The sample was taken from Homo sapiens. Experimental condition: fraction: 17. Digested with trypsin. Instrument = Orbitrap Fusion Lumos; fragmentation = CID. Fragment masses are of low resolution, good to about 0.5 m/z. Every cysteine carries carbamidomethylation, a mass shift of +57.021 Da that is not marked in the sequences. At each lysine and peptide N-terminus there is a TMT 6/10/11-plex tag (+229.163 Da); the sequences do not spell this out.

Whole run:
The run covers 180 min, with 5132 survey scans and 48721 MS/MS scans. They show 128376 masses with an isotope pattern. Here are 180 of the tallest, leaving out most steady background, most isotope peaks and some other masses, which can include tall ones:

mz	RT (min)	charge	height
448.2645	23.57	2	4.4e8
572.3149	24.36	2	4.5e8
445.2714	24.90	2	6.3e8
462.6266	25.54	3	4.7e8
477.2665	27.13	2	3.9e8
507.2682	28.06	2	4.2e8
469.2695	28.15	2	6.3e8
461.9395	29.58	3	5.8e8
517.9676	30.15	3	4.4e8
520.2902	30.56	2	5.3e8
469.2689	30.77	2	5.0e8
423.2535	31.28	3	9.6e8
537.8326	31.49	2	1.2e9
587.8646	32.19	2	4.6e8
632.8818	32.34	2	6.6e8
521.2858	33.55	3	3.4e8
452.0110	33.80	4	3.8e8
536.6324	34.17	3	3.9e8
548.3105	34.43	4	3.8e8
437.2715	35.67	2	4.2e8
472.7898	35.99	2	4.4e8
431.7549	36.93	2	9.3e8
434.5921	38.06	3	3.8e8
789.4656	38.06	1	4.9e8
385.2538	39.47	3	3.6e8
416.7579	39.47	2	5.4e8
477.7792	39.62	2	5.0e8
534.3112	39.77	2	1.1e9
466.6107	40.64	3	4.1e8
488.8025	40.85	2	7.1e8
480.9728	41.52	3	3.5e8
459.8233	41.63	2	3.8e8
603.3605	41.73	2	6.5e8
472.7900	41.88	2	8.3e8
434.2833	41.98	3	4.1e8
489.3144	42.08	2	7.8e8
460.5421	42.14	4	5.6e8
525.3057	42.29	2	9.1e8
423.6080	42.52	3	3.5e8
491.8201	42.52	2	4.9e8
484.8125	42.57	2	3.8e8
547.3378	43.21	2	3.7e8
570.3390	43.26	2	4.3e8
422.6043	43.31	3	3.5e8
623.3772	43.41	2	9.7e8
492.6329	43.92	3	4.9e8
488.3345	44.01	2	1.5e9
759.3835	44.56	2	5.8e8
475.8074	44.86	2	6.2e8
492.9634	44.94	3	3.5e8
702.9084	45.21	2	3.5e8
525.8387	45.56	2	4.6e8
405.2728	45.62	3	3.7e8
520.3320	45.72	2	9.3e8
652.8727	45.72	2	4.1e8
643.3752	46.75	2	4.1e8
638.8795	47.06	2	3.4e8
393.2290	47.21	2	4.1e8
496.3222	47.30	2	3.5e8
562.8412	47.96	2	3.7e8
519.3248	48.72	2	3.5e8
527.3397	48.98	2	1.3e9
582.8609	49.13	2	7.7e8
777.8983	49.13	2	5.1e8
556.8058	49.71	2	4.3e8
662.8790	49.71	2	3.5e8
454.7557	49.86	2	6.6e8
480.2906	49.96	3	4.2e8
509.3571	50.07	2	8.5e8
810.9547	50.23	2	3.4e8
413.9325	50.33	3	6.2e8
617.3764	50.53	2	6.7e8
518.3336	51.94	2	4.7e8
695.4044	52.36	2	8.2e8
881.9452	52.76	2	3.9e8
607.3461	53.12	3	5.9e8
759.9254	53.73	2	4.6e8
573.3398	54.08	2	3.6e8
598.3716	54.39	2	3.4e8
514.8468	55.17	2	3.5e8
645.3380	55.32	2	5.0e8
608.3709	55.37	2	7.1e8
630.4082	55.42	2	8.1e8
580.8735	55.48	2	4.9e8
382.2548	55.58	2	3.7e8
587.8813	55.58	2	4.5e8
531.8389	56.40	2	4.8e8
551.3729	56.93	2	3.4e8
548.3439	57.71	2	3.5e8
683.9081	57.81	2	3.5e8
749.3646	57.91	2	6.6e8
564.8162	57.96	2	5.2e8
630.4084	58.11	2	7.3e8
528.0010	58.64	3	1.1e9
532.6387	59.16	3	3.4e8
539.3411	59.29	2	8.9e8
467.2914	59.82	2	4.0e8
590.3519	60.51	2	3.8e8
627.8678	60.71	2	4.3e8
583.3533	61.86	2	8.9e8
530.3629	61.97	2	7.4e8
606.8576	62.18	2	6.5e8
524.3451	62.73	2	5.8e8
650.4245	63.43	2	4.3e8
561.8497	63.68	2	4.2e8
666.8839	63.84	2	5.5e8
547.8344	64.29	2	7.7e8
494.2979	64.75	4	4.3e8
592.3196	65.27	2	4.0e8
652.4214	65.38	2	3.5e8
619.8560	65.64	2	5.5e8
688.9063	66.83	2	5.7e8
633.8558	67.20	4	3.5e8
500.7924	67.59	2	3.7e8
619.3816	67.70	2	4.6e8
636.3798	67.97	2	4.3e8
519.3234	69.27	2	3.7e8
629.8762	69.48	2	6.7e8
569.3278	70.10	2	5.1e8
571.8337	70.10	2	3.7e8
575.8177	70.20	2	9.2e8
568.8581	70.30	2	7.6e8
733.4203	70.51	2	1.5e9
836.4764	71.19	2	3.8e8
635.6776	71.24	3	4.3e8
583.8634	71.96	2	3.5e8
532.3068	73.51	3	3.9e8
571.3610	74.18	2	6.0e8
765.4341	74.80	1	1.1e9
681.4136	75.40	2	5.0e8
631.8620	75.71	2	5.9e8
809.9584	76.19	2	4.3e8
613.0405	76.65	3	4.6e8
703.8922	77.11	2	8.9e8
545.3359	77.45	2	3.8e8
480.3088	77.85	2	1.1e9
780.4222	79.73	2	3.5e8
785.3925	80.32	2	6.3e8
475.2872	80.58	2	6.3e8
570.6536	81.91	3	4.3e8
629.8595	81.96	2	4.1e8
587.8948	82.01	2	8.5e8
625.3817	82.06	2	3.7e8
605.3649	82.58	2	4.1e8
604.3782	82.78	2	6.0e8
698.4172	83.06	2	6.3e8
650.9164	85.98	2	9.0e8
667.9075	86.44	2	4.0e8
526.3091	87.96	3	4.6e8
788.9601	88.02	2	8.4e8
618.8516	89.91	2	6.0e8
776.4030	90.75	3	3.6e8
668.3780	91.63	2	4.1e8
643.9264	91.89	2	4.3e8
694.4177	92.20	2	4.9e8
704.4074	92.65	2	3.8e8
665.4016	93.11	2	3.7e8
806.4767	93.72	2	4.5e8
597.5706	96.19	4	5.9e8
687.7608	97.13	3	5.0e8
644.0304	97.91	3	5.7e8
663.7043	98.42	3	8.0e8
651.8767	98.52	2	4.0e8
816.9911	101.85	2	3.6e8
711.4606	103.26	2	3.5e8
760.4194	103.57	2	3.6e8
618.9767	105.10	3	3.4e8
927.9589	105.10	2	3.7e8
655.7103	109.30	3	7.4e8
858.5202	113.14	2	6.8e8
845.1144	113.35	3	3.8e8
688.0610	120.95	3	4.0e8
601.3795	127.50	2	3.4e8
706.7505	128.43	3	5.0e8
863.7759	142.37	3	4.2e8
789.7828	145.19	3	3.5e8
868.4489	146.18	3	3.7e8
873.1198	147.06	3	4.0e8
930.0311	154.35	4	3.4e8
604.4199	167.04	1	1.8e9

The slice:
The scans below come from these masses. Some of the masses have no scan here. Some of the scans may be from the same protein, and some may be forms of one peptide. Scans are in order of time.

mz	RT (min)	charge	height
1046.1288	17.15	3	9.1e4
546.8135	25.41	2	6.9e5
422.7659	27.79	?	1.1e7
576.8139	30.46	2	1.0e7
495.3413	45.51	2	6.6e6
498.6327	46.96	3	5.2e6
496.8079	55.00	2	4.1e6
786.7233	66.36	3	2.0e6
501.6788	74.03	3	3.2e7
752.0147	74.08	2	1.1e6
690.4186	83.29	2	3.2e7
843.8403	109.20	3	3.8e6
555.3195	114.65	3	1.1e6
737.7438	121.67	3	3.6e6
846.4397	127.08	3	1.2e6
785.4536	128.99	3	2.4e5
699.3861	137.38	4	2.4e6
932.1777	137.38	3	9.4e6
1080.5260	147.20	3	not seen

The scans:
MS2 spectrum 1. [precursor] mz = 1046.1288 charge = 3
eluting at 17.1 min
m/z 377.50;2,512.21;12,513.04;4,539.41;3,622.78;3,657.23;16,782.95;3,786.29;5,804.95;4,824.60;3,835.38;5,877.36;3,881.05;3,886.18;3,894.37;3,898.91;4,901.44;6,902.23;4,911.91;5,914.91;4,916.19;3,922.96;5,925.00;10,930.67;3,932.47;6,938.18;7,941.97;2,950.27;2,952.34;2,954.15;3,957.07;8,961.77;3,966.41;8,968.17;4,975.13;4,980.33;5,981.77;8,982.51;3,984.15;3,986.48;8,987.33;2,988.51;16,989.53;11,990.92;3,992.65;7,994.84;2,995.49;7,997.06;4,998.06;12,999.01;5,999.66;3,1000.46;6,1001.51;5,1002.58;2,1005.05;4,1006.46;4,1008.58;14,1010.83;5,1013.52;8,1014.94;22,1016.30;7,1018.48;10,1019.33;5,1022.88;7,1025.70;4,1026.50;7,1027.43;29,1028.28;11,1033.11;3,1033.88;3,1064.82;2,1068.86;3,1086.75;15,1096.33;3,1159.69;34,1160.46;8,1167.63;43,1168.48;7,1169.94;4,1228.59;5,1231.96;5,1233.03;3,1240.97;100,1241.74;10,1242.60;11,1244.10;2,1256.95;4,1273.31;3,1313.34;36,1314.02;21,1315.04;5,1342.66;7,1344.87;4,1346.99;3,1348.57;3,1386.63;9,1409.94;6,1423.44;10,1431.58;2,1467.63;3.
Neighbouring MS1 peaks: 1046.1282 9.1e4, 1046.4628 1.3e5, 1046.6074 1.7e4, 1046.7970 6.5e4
What it could be: none found

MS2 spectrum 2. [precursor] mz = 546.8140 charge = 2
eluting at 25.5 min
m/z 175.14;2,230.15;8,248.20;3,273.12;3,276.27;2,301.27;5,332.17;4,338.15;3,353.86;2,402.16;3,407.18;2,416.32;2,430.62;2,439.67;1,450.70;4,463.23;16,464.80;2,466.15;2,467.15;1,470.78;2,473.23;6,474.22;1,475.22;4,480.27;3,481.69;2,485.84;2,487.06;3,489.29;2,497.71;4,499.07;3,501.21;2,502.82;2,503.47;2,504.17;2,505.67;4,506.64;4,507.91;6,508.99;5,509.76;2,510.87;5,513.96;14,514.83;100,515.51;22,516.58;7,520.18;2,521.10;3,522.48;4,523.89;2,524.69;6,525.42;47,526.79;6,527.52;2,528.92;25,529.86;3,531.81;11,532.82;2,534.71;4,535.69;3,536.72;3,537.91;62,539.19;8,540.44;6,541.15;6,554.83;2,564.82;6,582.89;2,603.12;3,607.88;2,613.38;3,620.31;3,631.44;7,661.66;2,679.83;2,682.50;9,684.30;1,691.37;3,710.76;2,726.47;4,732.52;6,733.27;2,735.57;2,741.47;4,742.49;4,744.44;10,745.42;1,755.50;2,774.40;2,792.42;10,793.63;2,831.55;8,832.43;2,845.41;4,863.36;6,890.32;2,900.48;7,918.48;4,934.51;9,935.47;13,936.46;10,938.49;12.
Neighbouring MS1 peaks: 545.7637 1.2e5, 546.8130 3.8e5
What it could be:
1. ATAASLSSR	99%
Annotated peaks: 175.14 -> y1 +R; 620.31 -> y6; 691.37 -> y7 +A; 792.42 -> y8 +T; 301.27 -> b1 +A; 402.16 -> b2 +T; 473.23 -> b3 +A; 631.44 -> b5 +AS; 744.44 -> b6 +L; 831.55 -> b7 +S; 918.48 -> b8 +S; 332.17 -> y3-NH3; 613.38 -> b5-H2O; 726.47 -> b6-H2O; 900.48 -> b8-H2O; 273.12 -> a1; 537.91 -> precursor-H2O(2+); 474.22 -> b3 isotope; 745.42 -> b6 isotope; 832.43 -> b7 isotope

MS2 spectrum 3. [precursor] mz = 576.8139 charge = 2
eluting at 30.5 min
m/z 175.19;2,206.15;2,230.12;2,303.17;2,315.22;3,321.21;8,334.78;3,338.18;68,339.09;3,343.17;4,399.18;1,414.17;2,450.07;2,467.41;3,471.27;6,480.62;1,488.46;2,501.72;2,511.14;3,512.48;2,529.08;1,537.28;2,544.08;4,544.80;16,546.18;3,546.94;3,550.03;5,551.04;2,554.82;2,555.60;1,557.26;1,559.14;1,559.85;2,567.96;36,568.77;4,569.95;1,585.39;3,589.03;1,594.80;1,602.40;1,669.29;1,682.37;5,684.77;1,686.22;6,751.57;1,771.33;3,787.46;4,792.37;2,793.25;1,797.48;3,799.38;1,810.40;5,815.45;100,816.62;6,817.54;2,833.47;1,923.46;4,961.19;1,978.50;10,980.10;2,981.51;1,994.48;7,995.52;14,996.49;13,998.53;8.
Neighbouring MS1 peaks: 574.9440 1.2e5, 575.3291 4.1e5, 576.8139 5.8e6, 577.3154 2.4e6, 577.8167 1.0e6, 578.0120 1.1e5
What it could be:
1. LQNTEYR	99%
Annotated peaks: 175.19 -> y1 +R; 338.18 -> y2 +Y; 682.37 -> y5 +NTE; 810.40 -> y6 +Q; 343.17 -> b1 +L; 471.27 -> b2 +Q; 585.39 -> b3 +N; 815.45 -> b5 +TE; 978.50 -> b6 +Y; 321.21 -> y2-NH3; 797.48 -> b5-H2O; 315.22 -> a1; 787.46 -> a5; 567.96 -> precursor-H2O(2+); 816.62 -> b5 isotope

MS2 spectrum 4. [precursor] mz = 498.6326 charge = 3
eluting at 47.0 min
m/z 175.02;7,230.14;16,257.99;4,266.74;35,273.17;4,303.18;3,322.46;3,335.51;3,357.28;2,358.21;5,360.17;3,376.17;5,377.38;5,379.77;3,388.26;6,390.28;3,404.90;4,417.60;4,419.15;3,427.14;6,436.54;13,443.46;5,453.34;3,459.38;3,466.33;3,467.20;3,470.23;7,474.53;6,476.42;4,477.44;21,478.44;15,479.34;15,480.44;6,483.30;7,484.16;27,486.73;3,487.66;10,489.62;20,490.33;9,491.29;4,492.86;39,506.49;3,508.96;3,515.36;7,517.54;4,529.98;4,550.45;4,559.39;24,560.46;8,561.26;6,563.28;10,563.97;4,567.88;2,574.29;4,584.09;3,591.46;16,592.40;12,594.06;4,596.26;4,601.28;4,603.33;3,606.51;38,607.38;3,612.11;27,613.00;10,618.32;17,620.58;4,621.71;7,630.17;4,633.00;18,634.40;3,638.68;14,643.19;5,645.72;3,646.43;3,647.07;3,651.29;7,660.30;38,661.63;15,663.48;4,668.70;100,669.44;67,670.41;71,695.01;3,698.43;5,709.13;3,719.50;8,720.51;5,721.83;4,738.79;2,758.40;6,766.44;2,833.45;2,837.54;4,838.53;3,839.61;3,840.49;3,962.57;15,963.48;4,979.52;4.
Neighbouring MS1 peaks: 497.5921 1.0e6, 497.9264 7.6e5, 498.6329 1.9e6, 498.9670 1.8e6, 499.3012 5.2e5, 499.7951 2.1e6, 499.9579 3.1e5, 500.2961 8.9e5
What it could be:
1. FTIQNEKR	99%
Annotated peaks: 266.74 -> y2(2+) +KR; 661.63 -> y3 +E; 559.39 -> y7(2+); 591.46 -> b3 +FTI; 719.50 -> b4 +Q; 962.57 -> b6 +NE; 660.30 -> b7(2+) +K; 492.86 -> precursor-H2O(3+); 963.48 -> b6 isotope

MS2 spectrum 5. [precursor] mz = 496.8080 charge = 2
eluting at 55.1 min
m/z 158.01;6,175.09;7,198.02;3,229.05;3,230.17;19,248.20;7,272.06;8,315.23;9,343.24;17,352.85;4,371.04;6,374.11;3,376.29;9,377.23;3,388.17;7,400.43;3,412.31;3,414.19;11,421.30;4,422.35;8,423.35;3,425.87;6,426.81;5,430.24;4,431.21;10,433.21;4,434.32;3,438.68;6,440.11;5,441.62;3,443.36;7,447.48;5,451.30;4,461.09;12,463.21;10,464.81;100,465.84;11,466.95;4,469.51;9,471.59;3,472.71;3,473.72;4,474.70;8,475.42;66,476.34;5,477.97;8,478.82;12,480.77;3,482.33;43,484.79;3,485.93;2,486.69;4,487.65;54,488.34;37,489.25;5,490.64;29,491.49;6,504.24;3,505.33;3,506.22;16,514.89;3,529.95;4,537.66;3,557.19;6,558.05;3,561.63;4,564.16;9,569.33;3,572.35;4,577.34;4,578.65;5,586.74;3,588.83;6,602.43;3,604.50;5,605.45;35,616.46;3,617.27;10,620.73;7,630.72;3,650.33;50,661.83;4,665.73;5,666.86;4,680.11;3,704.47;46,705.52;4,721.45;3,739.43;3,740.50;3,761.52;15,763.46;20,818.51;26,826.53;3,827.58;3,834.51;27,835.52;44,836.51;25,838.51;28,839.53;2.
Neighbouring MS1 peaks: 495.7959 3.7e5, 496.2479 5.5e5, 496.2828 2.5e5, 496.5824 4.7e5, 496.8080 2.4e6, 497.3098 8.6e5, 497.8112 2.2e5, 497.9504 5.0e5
What it could be:
1. LYVVGGR	50%
2. IYVVGGR	50%
These differ only by I and L, which have the same mass.
Annotated peaks, assuming the first: 175.09 -> y1 +R; 388.17 -> y4 +VGG; 650.33 -> y6 +YV; 343.24 -> b1 +L; 506.22 -> b2 +Y; 605.45 -> b3 +V; 704.47 -> b4 +V; 761.52 -> b5 +G; 818.51 -> b6 +G; 272.06 -> y3-NH3; 315.23 -> a1; 487.65 -> precursor-H2O(2+); 705.52 -> b4 isotope

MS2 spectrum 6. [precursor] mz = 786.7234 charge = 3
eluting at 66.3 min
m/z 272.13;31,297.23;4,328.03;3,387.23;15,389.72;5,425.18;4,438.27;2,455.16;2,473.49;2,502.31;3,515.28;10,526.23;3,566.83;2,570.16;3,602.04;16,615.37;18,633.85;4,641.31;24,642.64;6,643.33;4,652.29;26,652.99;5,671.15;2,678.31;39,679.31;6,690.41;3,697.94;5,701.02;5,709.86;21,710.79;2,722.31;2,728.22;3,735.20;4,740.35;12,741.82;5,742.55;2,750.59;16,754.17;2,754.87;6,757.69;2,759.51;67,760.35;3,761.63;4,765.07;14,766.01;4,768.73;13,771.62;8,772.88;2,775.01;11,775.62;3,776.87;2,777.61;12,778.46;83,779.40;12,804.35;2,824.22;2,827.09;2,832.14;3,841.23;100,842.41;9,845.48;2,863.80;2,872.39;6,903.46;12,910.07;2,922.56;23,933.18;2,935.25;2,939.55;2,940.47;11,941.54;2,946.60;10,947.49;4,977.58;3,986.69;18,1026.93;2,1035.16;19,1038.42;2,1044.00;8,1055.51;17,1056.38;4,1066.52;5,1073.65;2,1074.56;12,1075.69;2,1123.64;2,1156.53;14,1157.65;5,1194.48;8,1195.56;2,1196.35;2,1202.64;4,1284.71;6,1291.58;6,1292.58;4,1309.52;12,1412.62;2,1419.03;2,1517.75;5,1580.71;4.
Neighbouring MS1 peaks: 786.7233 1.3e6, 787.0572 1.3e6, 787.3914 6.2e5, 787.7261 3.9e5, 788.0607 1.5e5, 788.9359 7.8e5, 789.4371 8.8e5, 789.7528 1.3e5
What it could be:
1. GSQLYPAQQTDVYYQDPR	99%
Annotated peaks: 272.13 -> y2 +PR; 387.23 -> y3 +D; 515.28 -> y4 +Q; 678.31 -> y5 +Y; 940.47 -> y7 +VY; 1055.51 -> y8 +D; 1156.53 -> y9 +T; 1284.71 -> y10 +Q; 1412.62 -> y11 +Q; 742.55 -> y12(2+) +A; 1580.71 -> y13 +P; 872.39 -> y14(2+) +Y; 502.31 -> b3 +GSQ; 615.37 -> b4 +L; 778.46 -> b5 +Y; 946.60 -> b7 +PA; 1074.56 -> b8 +Q; 1202.64 -> b9 +Q; 602.04 -> b9(2+); 652.29 -> b10(2+) +T; 709.86 -> b11(2+) +D; 1517.75 -> b12 +V; 759.51 -> b12(2+); 922.56 -> b14(2+) +YY; 986.69 -> b15(2+) +Q; 1044.00 -> b16(2+) +D; 1038.42 -> y8-NH3; 750.59 -> b12-H2O(2+); 1035.16 -> b16-H2O(2+); 841.23 -> b13(2+) or y6; 679.31 -> y5 isotope; 779.40 -> b5 isotope; 941.54 -> y7 isotope; 947.49 -> b7 isotope; 1056.38 -> y8 isotope; 1075.69 -> b8 isotope; 1157.65 -> y9 isotope

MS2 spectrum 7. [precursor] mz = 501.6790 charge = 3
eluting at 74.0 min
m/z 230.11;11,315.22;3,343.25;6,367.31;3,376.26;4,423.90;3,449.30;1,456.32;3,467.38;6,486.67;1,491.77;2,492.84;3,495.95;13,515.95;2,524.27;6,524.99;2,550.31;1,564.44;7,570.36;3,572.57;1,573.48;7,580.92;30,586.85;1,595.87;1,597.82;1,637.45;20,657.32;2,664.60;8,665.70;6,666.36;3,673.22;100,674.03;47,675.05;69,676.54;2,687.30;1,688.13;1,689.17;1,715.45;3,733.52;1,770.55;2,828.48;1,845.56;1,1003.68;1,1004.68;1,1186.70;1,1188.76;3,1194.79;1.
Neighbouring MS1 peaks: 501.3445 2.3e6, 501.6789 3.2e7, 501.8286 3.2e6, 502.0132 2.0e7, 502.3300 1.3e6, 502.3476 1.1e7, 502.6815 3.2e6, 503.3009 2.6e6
What it could be:
1. ILNSLKK	90%
2. IINSIKK	10%
These differ only by I and L, which have the same mass.
Annotated peaks, assuming the first: 376.26 -> y1 +K; 367.31 -> y2(2+) +K; 423.90 -> y3(2+) +L; 467.38 -> y4(2+) +S; 524.27 -> y5(2+) +N; 580.92 -> y6(2+) +L; 343.25 -> b1 +I; 456.32 -> b2 +L; 570.36 -> b3 +N; 564.44 -> b6(2+) +SLK; 715.45 -> y2-H2O; 315.22 -> a1; 495.95 -> precursor-H2O(3+)

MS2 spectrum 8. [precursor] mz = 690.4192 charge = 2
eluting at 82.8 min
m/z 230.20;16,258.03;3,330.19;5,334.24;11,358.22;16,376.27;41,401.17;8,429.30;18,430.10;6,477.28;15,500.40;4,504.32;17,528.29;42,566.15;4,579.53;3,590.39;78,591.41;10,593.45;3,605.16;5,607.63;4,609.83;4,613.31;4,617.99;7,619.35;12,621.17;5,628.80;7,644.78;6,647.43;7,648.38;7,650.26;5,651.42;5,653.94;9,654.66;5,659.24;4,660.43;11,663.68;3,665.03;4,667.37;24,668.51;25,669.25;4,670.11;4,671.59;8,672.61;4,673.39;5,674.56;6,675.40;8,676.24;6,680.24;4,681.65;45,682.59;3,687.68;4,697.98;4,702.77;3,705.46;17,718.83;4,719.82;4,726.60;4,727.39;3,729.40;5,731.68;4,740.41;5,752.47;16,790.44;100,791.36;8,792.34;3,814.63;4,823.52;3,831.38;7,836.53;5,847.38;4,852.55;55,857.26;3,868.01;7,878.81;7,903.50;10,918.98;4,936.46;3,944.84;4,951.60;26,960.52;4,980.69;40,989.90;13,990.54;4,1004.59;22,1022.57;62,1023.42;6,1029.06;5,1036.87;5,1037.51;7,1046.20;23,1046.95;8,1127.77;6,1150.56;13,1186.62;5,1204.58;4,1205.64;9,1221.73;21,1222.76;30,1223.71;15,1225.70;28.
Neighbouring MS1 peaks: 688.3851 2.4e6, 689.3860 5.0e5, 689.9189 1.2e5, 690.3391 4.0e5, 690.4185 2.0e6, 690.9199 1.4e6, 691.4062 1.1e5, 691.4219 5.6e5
What it could be:
1. QAVFDLTK	99%
Annotated peaks: 376.27 -> y1 +K; 477.28 -> y2 +T; 590.39 -> y3 +L; 705.46 -> y4 +D; 852.55 -> y5 +F; 951.60 -> y6 +V; 1022.57 -> y7 +A; 358.22 -> b1 +Q; 429.30 -> b2 +A; 528.29 -> b3 +V; 675.40 -> b4 +F; 790.44 -> b5 +D; 903.50 -> b6 +L; 1004.59 -> b7 +T; 330.19 -> a1; 500.40 -> a3; 647.43 -> a4; 681.65 -> precursor-H2O(2+); 591.41 -> y3 isotope; 791.36 -> b5 isotope; 1023.42 -> y7 isotope

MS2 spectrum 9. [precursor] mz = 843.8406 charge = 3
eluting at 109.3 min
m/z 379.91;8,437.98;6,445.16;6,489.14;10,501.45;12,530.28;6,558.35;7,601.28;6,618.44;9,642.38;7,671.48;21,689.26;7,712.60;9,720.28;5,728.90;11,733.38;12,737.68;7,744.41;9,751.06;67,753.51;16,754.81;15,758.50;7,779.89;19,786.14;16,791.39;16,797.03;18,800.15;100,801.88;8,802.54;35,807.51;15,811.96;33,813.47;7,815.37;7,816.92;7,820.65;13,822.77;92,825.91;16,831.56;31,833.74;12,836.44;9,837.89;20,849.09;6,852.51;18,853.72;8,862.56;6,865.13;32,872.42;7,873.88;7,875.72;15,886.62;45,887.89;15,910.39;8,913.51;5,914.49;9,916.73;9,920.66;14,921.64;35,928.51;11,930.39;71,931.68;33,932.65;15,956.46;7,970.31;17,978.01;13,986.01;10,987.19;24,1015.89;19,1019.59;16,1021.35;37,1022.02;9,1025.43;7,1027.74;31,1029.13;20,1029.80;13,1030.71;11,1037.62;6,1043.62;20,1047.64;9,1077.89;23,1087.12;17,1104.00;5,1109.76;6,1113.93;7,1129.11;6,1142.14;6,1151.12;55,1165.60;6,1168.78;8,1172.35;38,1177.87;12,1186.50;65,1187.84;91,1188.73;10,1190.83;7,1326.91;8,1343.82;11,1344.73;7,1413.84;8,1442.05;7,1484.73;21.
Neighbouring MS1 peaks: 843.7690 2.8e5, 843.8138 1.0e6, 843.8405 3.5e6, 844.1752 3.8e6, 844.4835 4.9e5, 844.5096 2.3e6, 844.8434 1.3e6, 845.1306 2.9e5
What it could be:
1. SQILSGTLPKDELAELK	99%
Annotated peaks: 489.14 -> y2 +LK; 618.44 -> y3 +E; 802.54 -> y5 +LA; 931.68 -> y6 +E; 751.06 -> y9(2+) +PKD; 807.51 -> y10(2+) +L; 886.62 -> y12(2+) +GT; 930.39 -> y13(2+) +S; 1043.62 -> y15(2+) +IL; 445.16 -> b2 +SQ; 558.35 -> b3 +I; 671.48 -> b4 +L; 758.50 -> b5 +S; 815.37 -> b6 +G; 916.73 -> b7 +T; 1029.80 -> b8 +L; 800.15 -> b11(2+) +PKD; 1021.35 -> b15(2+); 1077.89 -> b16(2+) +L; 913.51 -> y6-H2O; 914.49 -> y6-NH3; 849.09 -> y11-H2O(2+); 530.28 -> a3; 837.89 -> precursor-H2O(3+); 932.65 -> y6 isotope

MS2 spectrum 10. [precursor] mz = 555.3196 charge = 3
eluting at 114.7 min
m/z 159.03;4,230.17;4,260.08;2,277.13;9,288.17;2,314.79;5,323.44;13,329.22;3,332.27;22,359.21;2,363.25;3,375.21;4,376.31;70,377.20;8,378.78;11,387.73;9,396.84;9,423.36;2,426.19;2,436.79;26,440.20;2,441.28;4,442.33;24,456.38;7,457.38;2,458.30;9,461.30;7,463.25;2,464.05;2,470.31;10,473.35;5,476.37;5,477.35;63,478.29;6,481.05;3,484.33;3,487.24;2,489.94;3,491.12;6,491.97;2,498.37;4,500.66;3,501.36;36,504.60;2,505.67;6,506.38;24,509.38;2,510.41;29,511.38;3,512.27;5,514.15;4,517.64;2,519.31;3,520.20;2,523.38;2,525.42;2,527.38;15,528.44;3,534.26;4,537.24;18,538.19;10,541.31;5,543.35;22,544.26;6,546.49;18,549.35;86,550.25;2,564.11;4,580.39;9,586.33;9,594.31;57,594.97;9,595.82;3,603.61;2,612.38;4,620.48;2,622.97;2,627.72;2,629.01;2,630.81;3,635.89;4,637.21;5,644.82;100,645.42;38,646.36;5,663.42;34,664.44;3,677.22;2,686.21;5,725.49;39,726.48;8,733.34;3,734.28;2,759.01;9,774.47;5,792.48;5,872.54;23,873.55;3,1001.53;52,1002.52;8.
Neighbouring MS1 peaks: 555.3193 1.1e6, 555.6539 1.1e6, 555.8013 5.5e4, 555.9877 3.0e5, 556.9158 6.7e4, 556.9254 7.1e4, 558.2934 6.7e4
What it could be:
1. VEPGIFEWTK	50%
2. VEPGLFEWTK	50%
These differ only by I and L, which have the same mass.
Annotated peaks, assuming the first: 376.31 -> y1 +K; 477.35 -> y2 +T; 663.42 -> y3 +W; 332.27 -> y3(2+); 792.48 -> y4 +E; 396.84 -> y4(2+); 470.31 -> y5(2+) +F; 329.22 -> b1 +V; 458.30 -> b2 +E; 612.38 -> b4 +PG; 725.49 -> b5 +I; 872.54 -> b6 +F; 436.79 -> b6(2+); 1001.53 -> b7 +E; 501.36 -> b7(2+); 594.31 -> b8(2+) +W; 644.82 -> b9(2+) +T; 774.47 -> y4-H2O; 546.49 -> y7-H2O(2+); 527.38 -> a3; 549.35 -> precursor-H2O(3+); 159.03 -> immonium W; 377.20 -> y1 isotope; 478.29 -> y2 isotope; 664.44 -> y3 isotope; 726.48 -> b5 isotope; 873.55 -> b6 isotope; 1002.52 -> b7 isotope

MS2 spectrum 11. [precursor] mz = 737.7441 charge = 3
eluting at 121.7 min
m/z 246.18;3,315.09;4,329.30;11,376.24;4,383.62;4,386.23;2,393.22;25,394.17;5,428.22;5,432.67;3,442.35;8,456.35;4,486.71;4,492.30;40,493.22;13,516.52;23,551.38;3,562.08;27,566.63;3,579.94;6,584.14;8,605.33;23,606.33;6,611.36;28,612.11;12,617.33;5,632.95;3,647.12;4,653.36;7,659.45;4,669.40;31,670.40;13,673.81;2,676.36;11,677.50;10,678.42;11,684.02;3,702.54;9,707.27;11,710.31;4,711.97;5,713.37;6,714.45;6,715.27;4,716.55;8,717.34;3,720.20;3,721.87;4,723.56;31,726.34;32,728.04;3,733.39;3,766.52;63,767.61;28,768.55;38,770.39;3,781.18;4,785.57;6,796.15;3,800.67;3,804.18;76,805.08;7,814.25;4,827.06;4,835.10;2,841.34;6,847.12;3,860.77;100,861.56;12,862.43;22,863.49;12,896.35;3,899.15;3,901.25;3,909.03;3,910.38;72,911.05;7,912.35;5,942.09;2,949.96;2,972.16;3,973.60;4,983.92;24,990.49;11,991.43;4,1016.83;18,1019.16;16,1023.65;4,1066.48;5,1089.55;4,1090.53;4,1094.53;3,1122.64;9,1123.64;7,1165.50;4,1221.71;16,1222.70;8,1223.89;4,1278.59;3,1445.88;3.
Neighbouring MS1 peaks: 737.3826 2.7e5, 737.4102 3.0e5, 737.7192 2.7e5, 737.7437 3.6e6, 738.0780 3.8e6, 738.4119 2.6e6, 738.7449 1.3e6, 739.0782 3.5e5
What it could be:
1. VLPNLPCVVQEGAIVM[Oxidation]AR	99%
Annotated peaks: 246.18 -> y2 +AR; 393.22 -> y3 +M[Oxidation]; 492.30 -> y4 +V; 605.33 -> y5 +I; 676.36 -> y6 +A; 733.39 -> y7 +G; 862.43 -> y8 +E; 990.49 -> y9 +Q; 1089.55 -> y10 +V; 723.56 -> y13(2+) +PCV; 942.09 -> y17(2+); 329.30 -> b1 +V; 442.35 -> b2 +L; 653.36 -> b4 +PN; 766.52 -> b5 +L; 1023.65 -> b7 +PC; 1122.64 -> b8 +V; 1221.71 -> b9 +V; 611.36 -> b9(2+); 768.55 -> b12(2+) +QEG; 804.18 -> b13(2+) +A; 860.77 -> b14(2+) +I; 910.38 -> b15(2+) +V; 983.92 -> b16(2+) +M[Oxidation]; 1019.16 -> b17(2+) +A; 394.17 -> y3 isotope; 493.22 -> y4 isotope; 606.33 -> y5 isotope; 767.61 -> b5 isotope; 991.43 -> y9 isotope; 1123.64 -> b8 isotope; 1222.70 -> b9 isotope

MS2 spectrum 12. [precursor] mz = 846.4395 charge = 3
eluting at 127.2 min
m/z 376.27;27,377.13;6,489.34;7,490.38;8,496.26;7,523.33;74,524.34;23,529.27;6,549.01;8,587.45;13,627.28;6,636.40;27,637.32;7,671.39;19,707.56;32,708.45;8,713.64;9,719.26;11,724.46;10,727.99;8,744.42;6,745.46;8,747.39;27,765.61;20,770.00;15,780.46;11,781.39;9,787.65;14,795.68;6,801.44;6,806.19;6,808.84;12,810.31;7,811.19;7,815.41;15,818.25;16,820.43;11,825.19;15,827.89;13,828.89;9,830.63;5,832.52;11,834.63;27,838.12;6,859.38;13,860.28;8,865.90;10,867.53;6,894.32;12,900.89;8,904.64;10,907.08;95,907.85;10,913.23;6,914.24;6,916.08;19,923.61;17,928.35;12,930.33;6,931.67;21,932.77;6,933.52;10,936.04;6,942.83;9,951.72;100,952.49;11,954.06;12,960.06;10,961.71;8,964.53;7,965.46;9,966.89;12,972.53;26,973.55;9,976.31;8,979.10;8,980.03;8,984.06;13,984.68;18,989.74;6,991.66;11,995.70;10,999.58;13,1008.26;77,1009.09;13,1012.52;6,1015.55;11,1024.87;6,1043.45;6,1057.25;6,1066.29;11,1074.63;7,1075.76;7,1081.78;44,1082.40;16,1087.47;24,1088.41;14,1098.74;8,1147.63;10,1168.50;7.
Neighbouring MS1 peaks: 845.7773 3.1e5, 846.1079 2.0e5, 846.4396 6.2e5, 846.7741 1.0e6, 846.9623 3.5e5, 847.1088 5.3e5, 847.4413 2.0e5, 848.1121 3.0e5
What it could be:
1. DDN[Deamidated]GNILDPDETSTIALFK	65%
2. DDNGN[Deamidated]ILDPDETSTIALFK	15%
Too few site-determining ions to place the modification firmly.
Annotated peaks, assuming the first: 376.27 -> y1 +K; 523.33 -> y2 +F; 636.40 -> y3 +L; 707.56 -> y4 +A; 820.43 -> y5 +I; 972.53 -> b7; 1087.47 -> b8 +D; 765.61 -> b12(2+); 808.84 -> b13(2+) +S; 916.08 -> b15(2+) +TI; 951.72 -> b16(2+) +A; 1008.26 -> b17(2+) +L; 1081.78 -> b18(2+) +F; 907.08 -> b15-H2O(2+); 859.38 -> b6 or b14(2+); 377.13 -> y1 isotope; 524.34 -> y2 isotope; 637.32 -> y3 isotope; 708.45 -> y4 isotope; 973.55 -> b7 isotope; 1088.41 -> b8 isotope

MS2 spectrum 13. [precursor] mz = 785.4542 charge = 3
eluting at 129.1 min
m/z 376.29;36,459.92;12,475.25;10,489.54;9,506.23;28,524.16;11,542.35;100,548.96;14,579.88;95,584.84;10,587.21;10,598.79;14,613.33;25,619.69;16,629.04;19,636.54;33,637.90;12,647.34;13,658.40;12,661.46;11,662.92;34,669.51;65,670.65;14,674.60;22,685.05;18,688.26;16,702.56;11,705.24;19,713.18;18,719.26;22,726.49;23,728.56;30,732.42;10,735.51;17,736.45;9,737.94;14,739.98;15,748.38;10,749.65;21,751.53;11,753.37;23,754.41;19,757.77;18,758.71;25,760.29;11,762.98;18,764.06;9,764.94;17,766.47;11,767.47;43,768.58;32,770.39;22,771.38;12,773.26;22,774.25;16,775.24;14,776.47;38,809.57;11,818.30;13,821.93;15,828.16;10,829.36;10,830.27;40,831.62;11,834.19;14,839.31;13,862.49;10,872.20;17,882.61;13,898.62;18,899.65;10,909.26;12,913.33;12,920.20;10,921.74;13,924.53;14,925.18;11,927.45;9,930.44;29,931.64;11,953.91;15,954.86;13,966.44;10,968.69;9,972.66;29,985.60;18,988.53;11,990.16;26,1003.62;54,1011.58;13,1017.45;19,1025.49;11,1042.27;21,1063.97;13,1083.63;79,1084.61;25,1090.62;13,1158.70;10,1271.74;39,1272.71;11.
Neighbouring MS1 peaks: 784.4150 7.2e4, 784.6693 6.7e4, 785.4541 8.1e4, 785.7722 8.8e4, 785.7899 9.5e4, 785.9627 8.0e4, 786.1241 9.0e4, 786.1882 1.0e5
What it could be:
1. LANNQLQFLPPEVGDLK	99%
Annotated peaks: 376.29 -> y1 +K; 489.54 -> y2 +L; 661.46 -> y4 +GD; 760.29 -> y5 +V; 1083.63 -> y8 +PPE; 542.35 -> y8(2+); 598.79 -> y9(2+) +L; 770.39 -> b5; 1011.58 -> b7 +LQ; 1158.70 -> b8 +F; 579.88 -> b8(2+); 1271.74 -> b9 +L; 636.54 -> b9(2+); 685.05 -> b10(2+) +P; 990.16 -> b16(2+); 771.38 -> b5 isotope; 1084.61 -> y8 isotope; 1272.71 -> b9 isotope

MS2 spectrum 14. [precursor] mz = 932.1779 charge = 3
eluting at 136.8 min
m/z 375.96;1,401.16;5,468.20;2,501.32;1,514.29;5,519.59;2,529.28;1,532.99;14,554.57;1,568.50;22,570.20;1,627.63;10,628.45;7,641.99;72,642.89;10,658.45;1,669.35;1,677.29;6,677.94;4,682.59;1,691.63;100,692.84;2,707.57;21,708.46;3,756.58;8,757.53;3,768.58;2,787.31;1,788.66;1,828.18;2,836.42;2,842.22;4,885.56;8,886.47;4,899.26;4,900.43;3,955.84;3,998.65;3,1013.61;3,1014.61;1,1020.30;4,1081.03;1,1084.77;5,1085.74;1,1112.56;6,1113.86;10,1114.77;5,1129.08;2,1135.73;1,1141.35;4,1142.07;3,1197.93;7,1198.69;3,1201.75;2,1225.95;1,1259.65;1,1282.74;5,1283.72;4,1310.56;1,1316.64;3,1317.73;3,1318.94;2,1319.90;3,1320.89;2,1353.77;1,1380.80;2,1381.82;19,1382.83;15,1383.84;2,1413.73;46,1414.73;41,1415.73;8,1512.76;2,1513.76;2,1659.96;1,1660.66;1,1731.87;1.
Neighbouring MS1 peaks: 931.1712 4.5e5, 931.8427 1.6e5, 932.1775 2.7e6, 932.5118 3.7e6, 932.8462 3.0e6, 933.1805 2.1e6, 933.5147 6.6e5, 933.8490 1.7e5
What it could be:
1. YKGQEAFVPGFNIEELLPER	99%
Annotated peaks: 401.16 -> y3 +PER; 514.29 -> y4 +L; 627.63 -> y5 +L; 756.58 -> y6 +E; 885.56 -> y7 +E; 998.65 -> y8 +I; 1112.56 -> y9 +N; 1259.65 -> y10 +F; 1316.64 -> y11 +G; 1413.73 -> y12 +P; 707.57 -> y12(2+); 1512.76 -> y13 +V; 532.99 -> b5(2+); 568.50 -> b6(2+) +A; 1282.74 -> b7 +F; 641.99 -> b7(2+); 1381.82 -> b8 +V; 691.63 -> b8(2+); 768.58 -> b10(2+) +PG; 842.22 -> b11(2+) +F; 899.26 -> b12(2+) +N; 955.84 -> b13(2+) +I; 1020.30 -> b14(2+) +E; 1084.77 -> b15(2+) +E; 1141.35 -> b16(2+) +L; 1197.93 -> b17(2+) +L; 757.53 -> y6 isotope; 886.47 -> y7 isotope; 1283.72 -> b7 isotope; 1317.73 -> y11 isotope; 1382.83 -> b8 isotope; 1414.73 -> y12 isotope; 1513.76 -> y13 isotope

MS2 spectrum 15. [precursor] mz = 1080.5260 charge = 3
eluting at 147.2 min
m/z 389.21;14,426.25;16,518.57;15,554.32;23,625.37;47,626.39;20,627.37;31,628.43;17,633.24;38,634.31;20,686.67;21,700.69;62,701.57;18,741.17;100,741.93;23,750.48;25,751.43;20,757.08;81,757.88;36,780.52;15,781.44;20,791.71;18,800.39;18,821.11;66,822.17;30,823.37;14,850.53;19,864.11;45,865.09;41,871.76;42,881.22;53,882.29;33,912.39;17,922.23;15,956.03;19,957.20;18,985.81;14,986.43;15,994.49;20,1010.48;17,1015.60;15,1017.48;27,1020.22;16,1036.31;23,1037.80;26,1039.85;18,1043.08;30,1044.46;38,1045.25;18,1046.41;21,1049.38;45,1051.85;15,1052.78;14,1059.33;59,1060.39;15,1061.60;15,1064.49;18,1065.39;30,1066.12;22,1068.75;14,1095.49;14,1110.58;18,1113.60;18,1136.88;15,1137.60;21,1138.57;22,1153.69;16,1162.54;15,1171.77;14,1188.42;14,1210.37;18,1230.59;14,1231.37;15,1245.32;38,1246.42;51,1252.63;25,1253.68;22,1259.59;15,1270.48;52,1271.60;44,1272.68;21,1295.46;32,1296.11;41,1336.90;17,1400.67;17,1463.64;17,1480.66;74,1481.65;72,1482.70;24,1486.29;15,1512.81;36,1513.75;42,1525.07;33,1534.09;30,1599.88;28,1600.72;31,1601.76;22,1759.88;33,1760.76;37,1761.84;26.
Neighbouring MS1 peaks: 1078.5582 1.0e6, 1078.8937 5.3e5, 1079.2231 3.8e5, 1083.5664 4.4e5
What it could be:
1. PVQAPQWTDFLSCPICTQTFDETIR	99%
Annotated peaks: 389.21 -> y3 +TIR; 633.24 -> y5 +DE; 881.22 -> y7 +TF; 1110.58 -> y9 +TQ; 1270.48 -> y10 +C; 1480.66 -> y12 +PI; 741.17 -> y12(2+); 821.11 -> y13(2+) +C; 864.11 -> y14(2+) +S; 994.49 -> y16(2+) +FL; 1051.85 -> y17(2+) +D; 1259.59 -> y20(2+) +QWT; 426.25 -> b2 +PV; 554.32 -> b3 +Q; 625.37 -> b4 +A; 850.53 -> b6 +PQ; 1137.60 -> b8 +WT; 1252.63 -> b9 +D; 1512.81 -> b11 +FL; 1599.88 -> b12 +S; 800.39 -> b12(2+); 1759.88 -> b13 +C; 1065.39 -> b16(2+) +PIC; 1230.59 -> b19(2+) +TQT; 1463.64 -> y12-NH3; 626.39 -> b4 isotope; 634.31 -> y5 isotope; 882.29 -> y7 isotope; 1253.68 -> b9 isotope; 1271.60 -> y10 isotope; 1481.65 -> y12 isotope; 1513.75 -> b11 isotope; 1600.72 -> b12 isotope; 1760.76 -> b13 isotope

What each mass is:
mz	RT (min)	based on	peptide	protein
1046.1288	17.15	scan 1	not assigned	-
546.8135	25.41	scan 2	ATAASLSSR	CEP350
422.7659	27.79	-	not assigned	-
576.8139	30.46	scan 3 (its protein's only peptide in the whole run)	LQNTEYR	RNASEL (rests on one peptide)
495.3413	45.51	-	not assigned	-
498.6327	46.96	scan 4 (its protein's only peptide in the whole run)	FTIQNEKR	PLSCR1 (rests on one peptide)
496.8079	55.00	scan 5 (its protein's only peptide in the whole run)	LYVVGGR (I or L uncertain)	KLHL4 (or a close relative) (rests on one peptide)
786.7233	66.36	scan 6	GSQLYPAQQTDVYYQDPR	RC3H1
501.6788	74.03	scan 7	ILNSLKK	DDX46 (or a close relative)
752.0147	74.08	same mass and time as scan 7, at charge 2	ILNSLKK	DDX46 (or a close relative)
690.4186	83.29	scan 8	QAVFDLTK	CEP350
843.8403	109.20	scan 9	SQILSGTLPKDELAELK	DOCK5
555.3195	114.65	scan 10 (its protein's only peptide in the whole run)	VEPGIFEWTK (I or L uncertain)	UBASH3A (or a close relative) (rests on one peptide)
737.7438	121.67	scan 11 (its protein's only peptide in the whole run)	VLPNLPCVVQEGAIVM[Oxidation]AR	PYCR3 (rests on one peptide)
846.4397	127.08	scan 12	DDN[Deamidated]GNILDPDETSTIALFK (site uncertain)	DOCK5
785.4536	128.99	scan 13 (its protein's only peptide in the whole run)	LANNQLQFLPPEVGDLK	LRRC28 (rests on one peptide)
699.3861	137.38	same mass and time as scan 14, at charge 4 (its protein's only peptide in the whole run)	YKGQEAFVPGFNIEELLPER	CA12 (rests on one peptide)
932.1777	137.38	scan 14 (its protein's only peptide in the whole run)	YKGQEAFVPGFNIEELLPER	CA12 (rests on one peptide)
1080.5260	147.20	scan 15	PVQAPQWTDFLSCPICTQTFDETIR	RC3H1

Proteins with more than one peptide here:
- Scans 2 and 8: 2 peptides of Centrosome-associated protein 350 (CEP350, Q5VT06). These scans cover residues 830-838 and 2973-2980 of its 3117 residues.
- Scans 6 and 15: 2 peptides of Roquin-1 (RC3H1, Q5TC82). These scans cover residues 2-26 and 580-597 of its 1133 residues.
- Scans 9 and 12: 2 peptides of Dedicator of cytokinesis protein 5 (DOCK5, Q9H7D0). These scans cover residues 129-145 and 167-185 of its 1870 residues.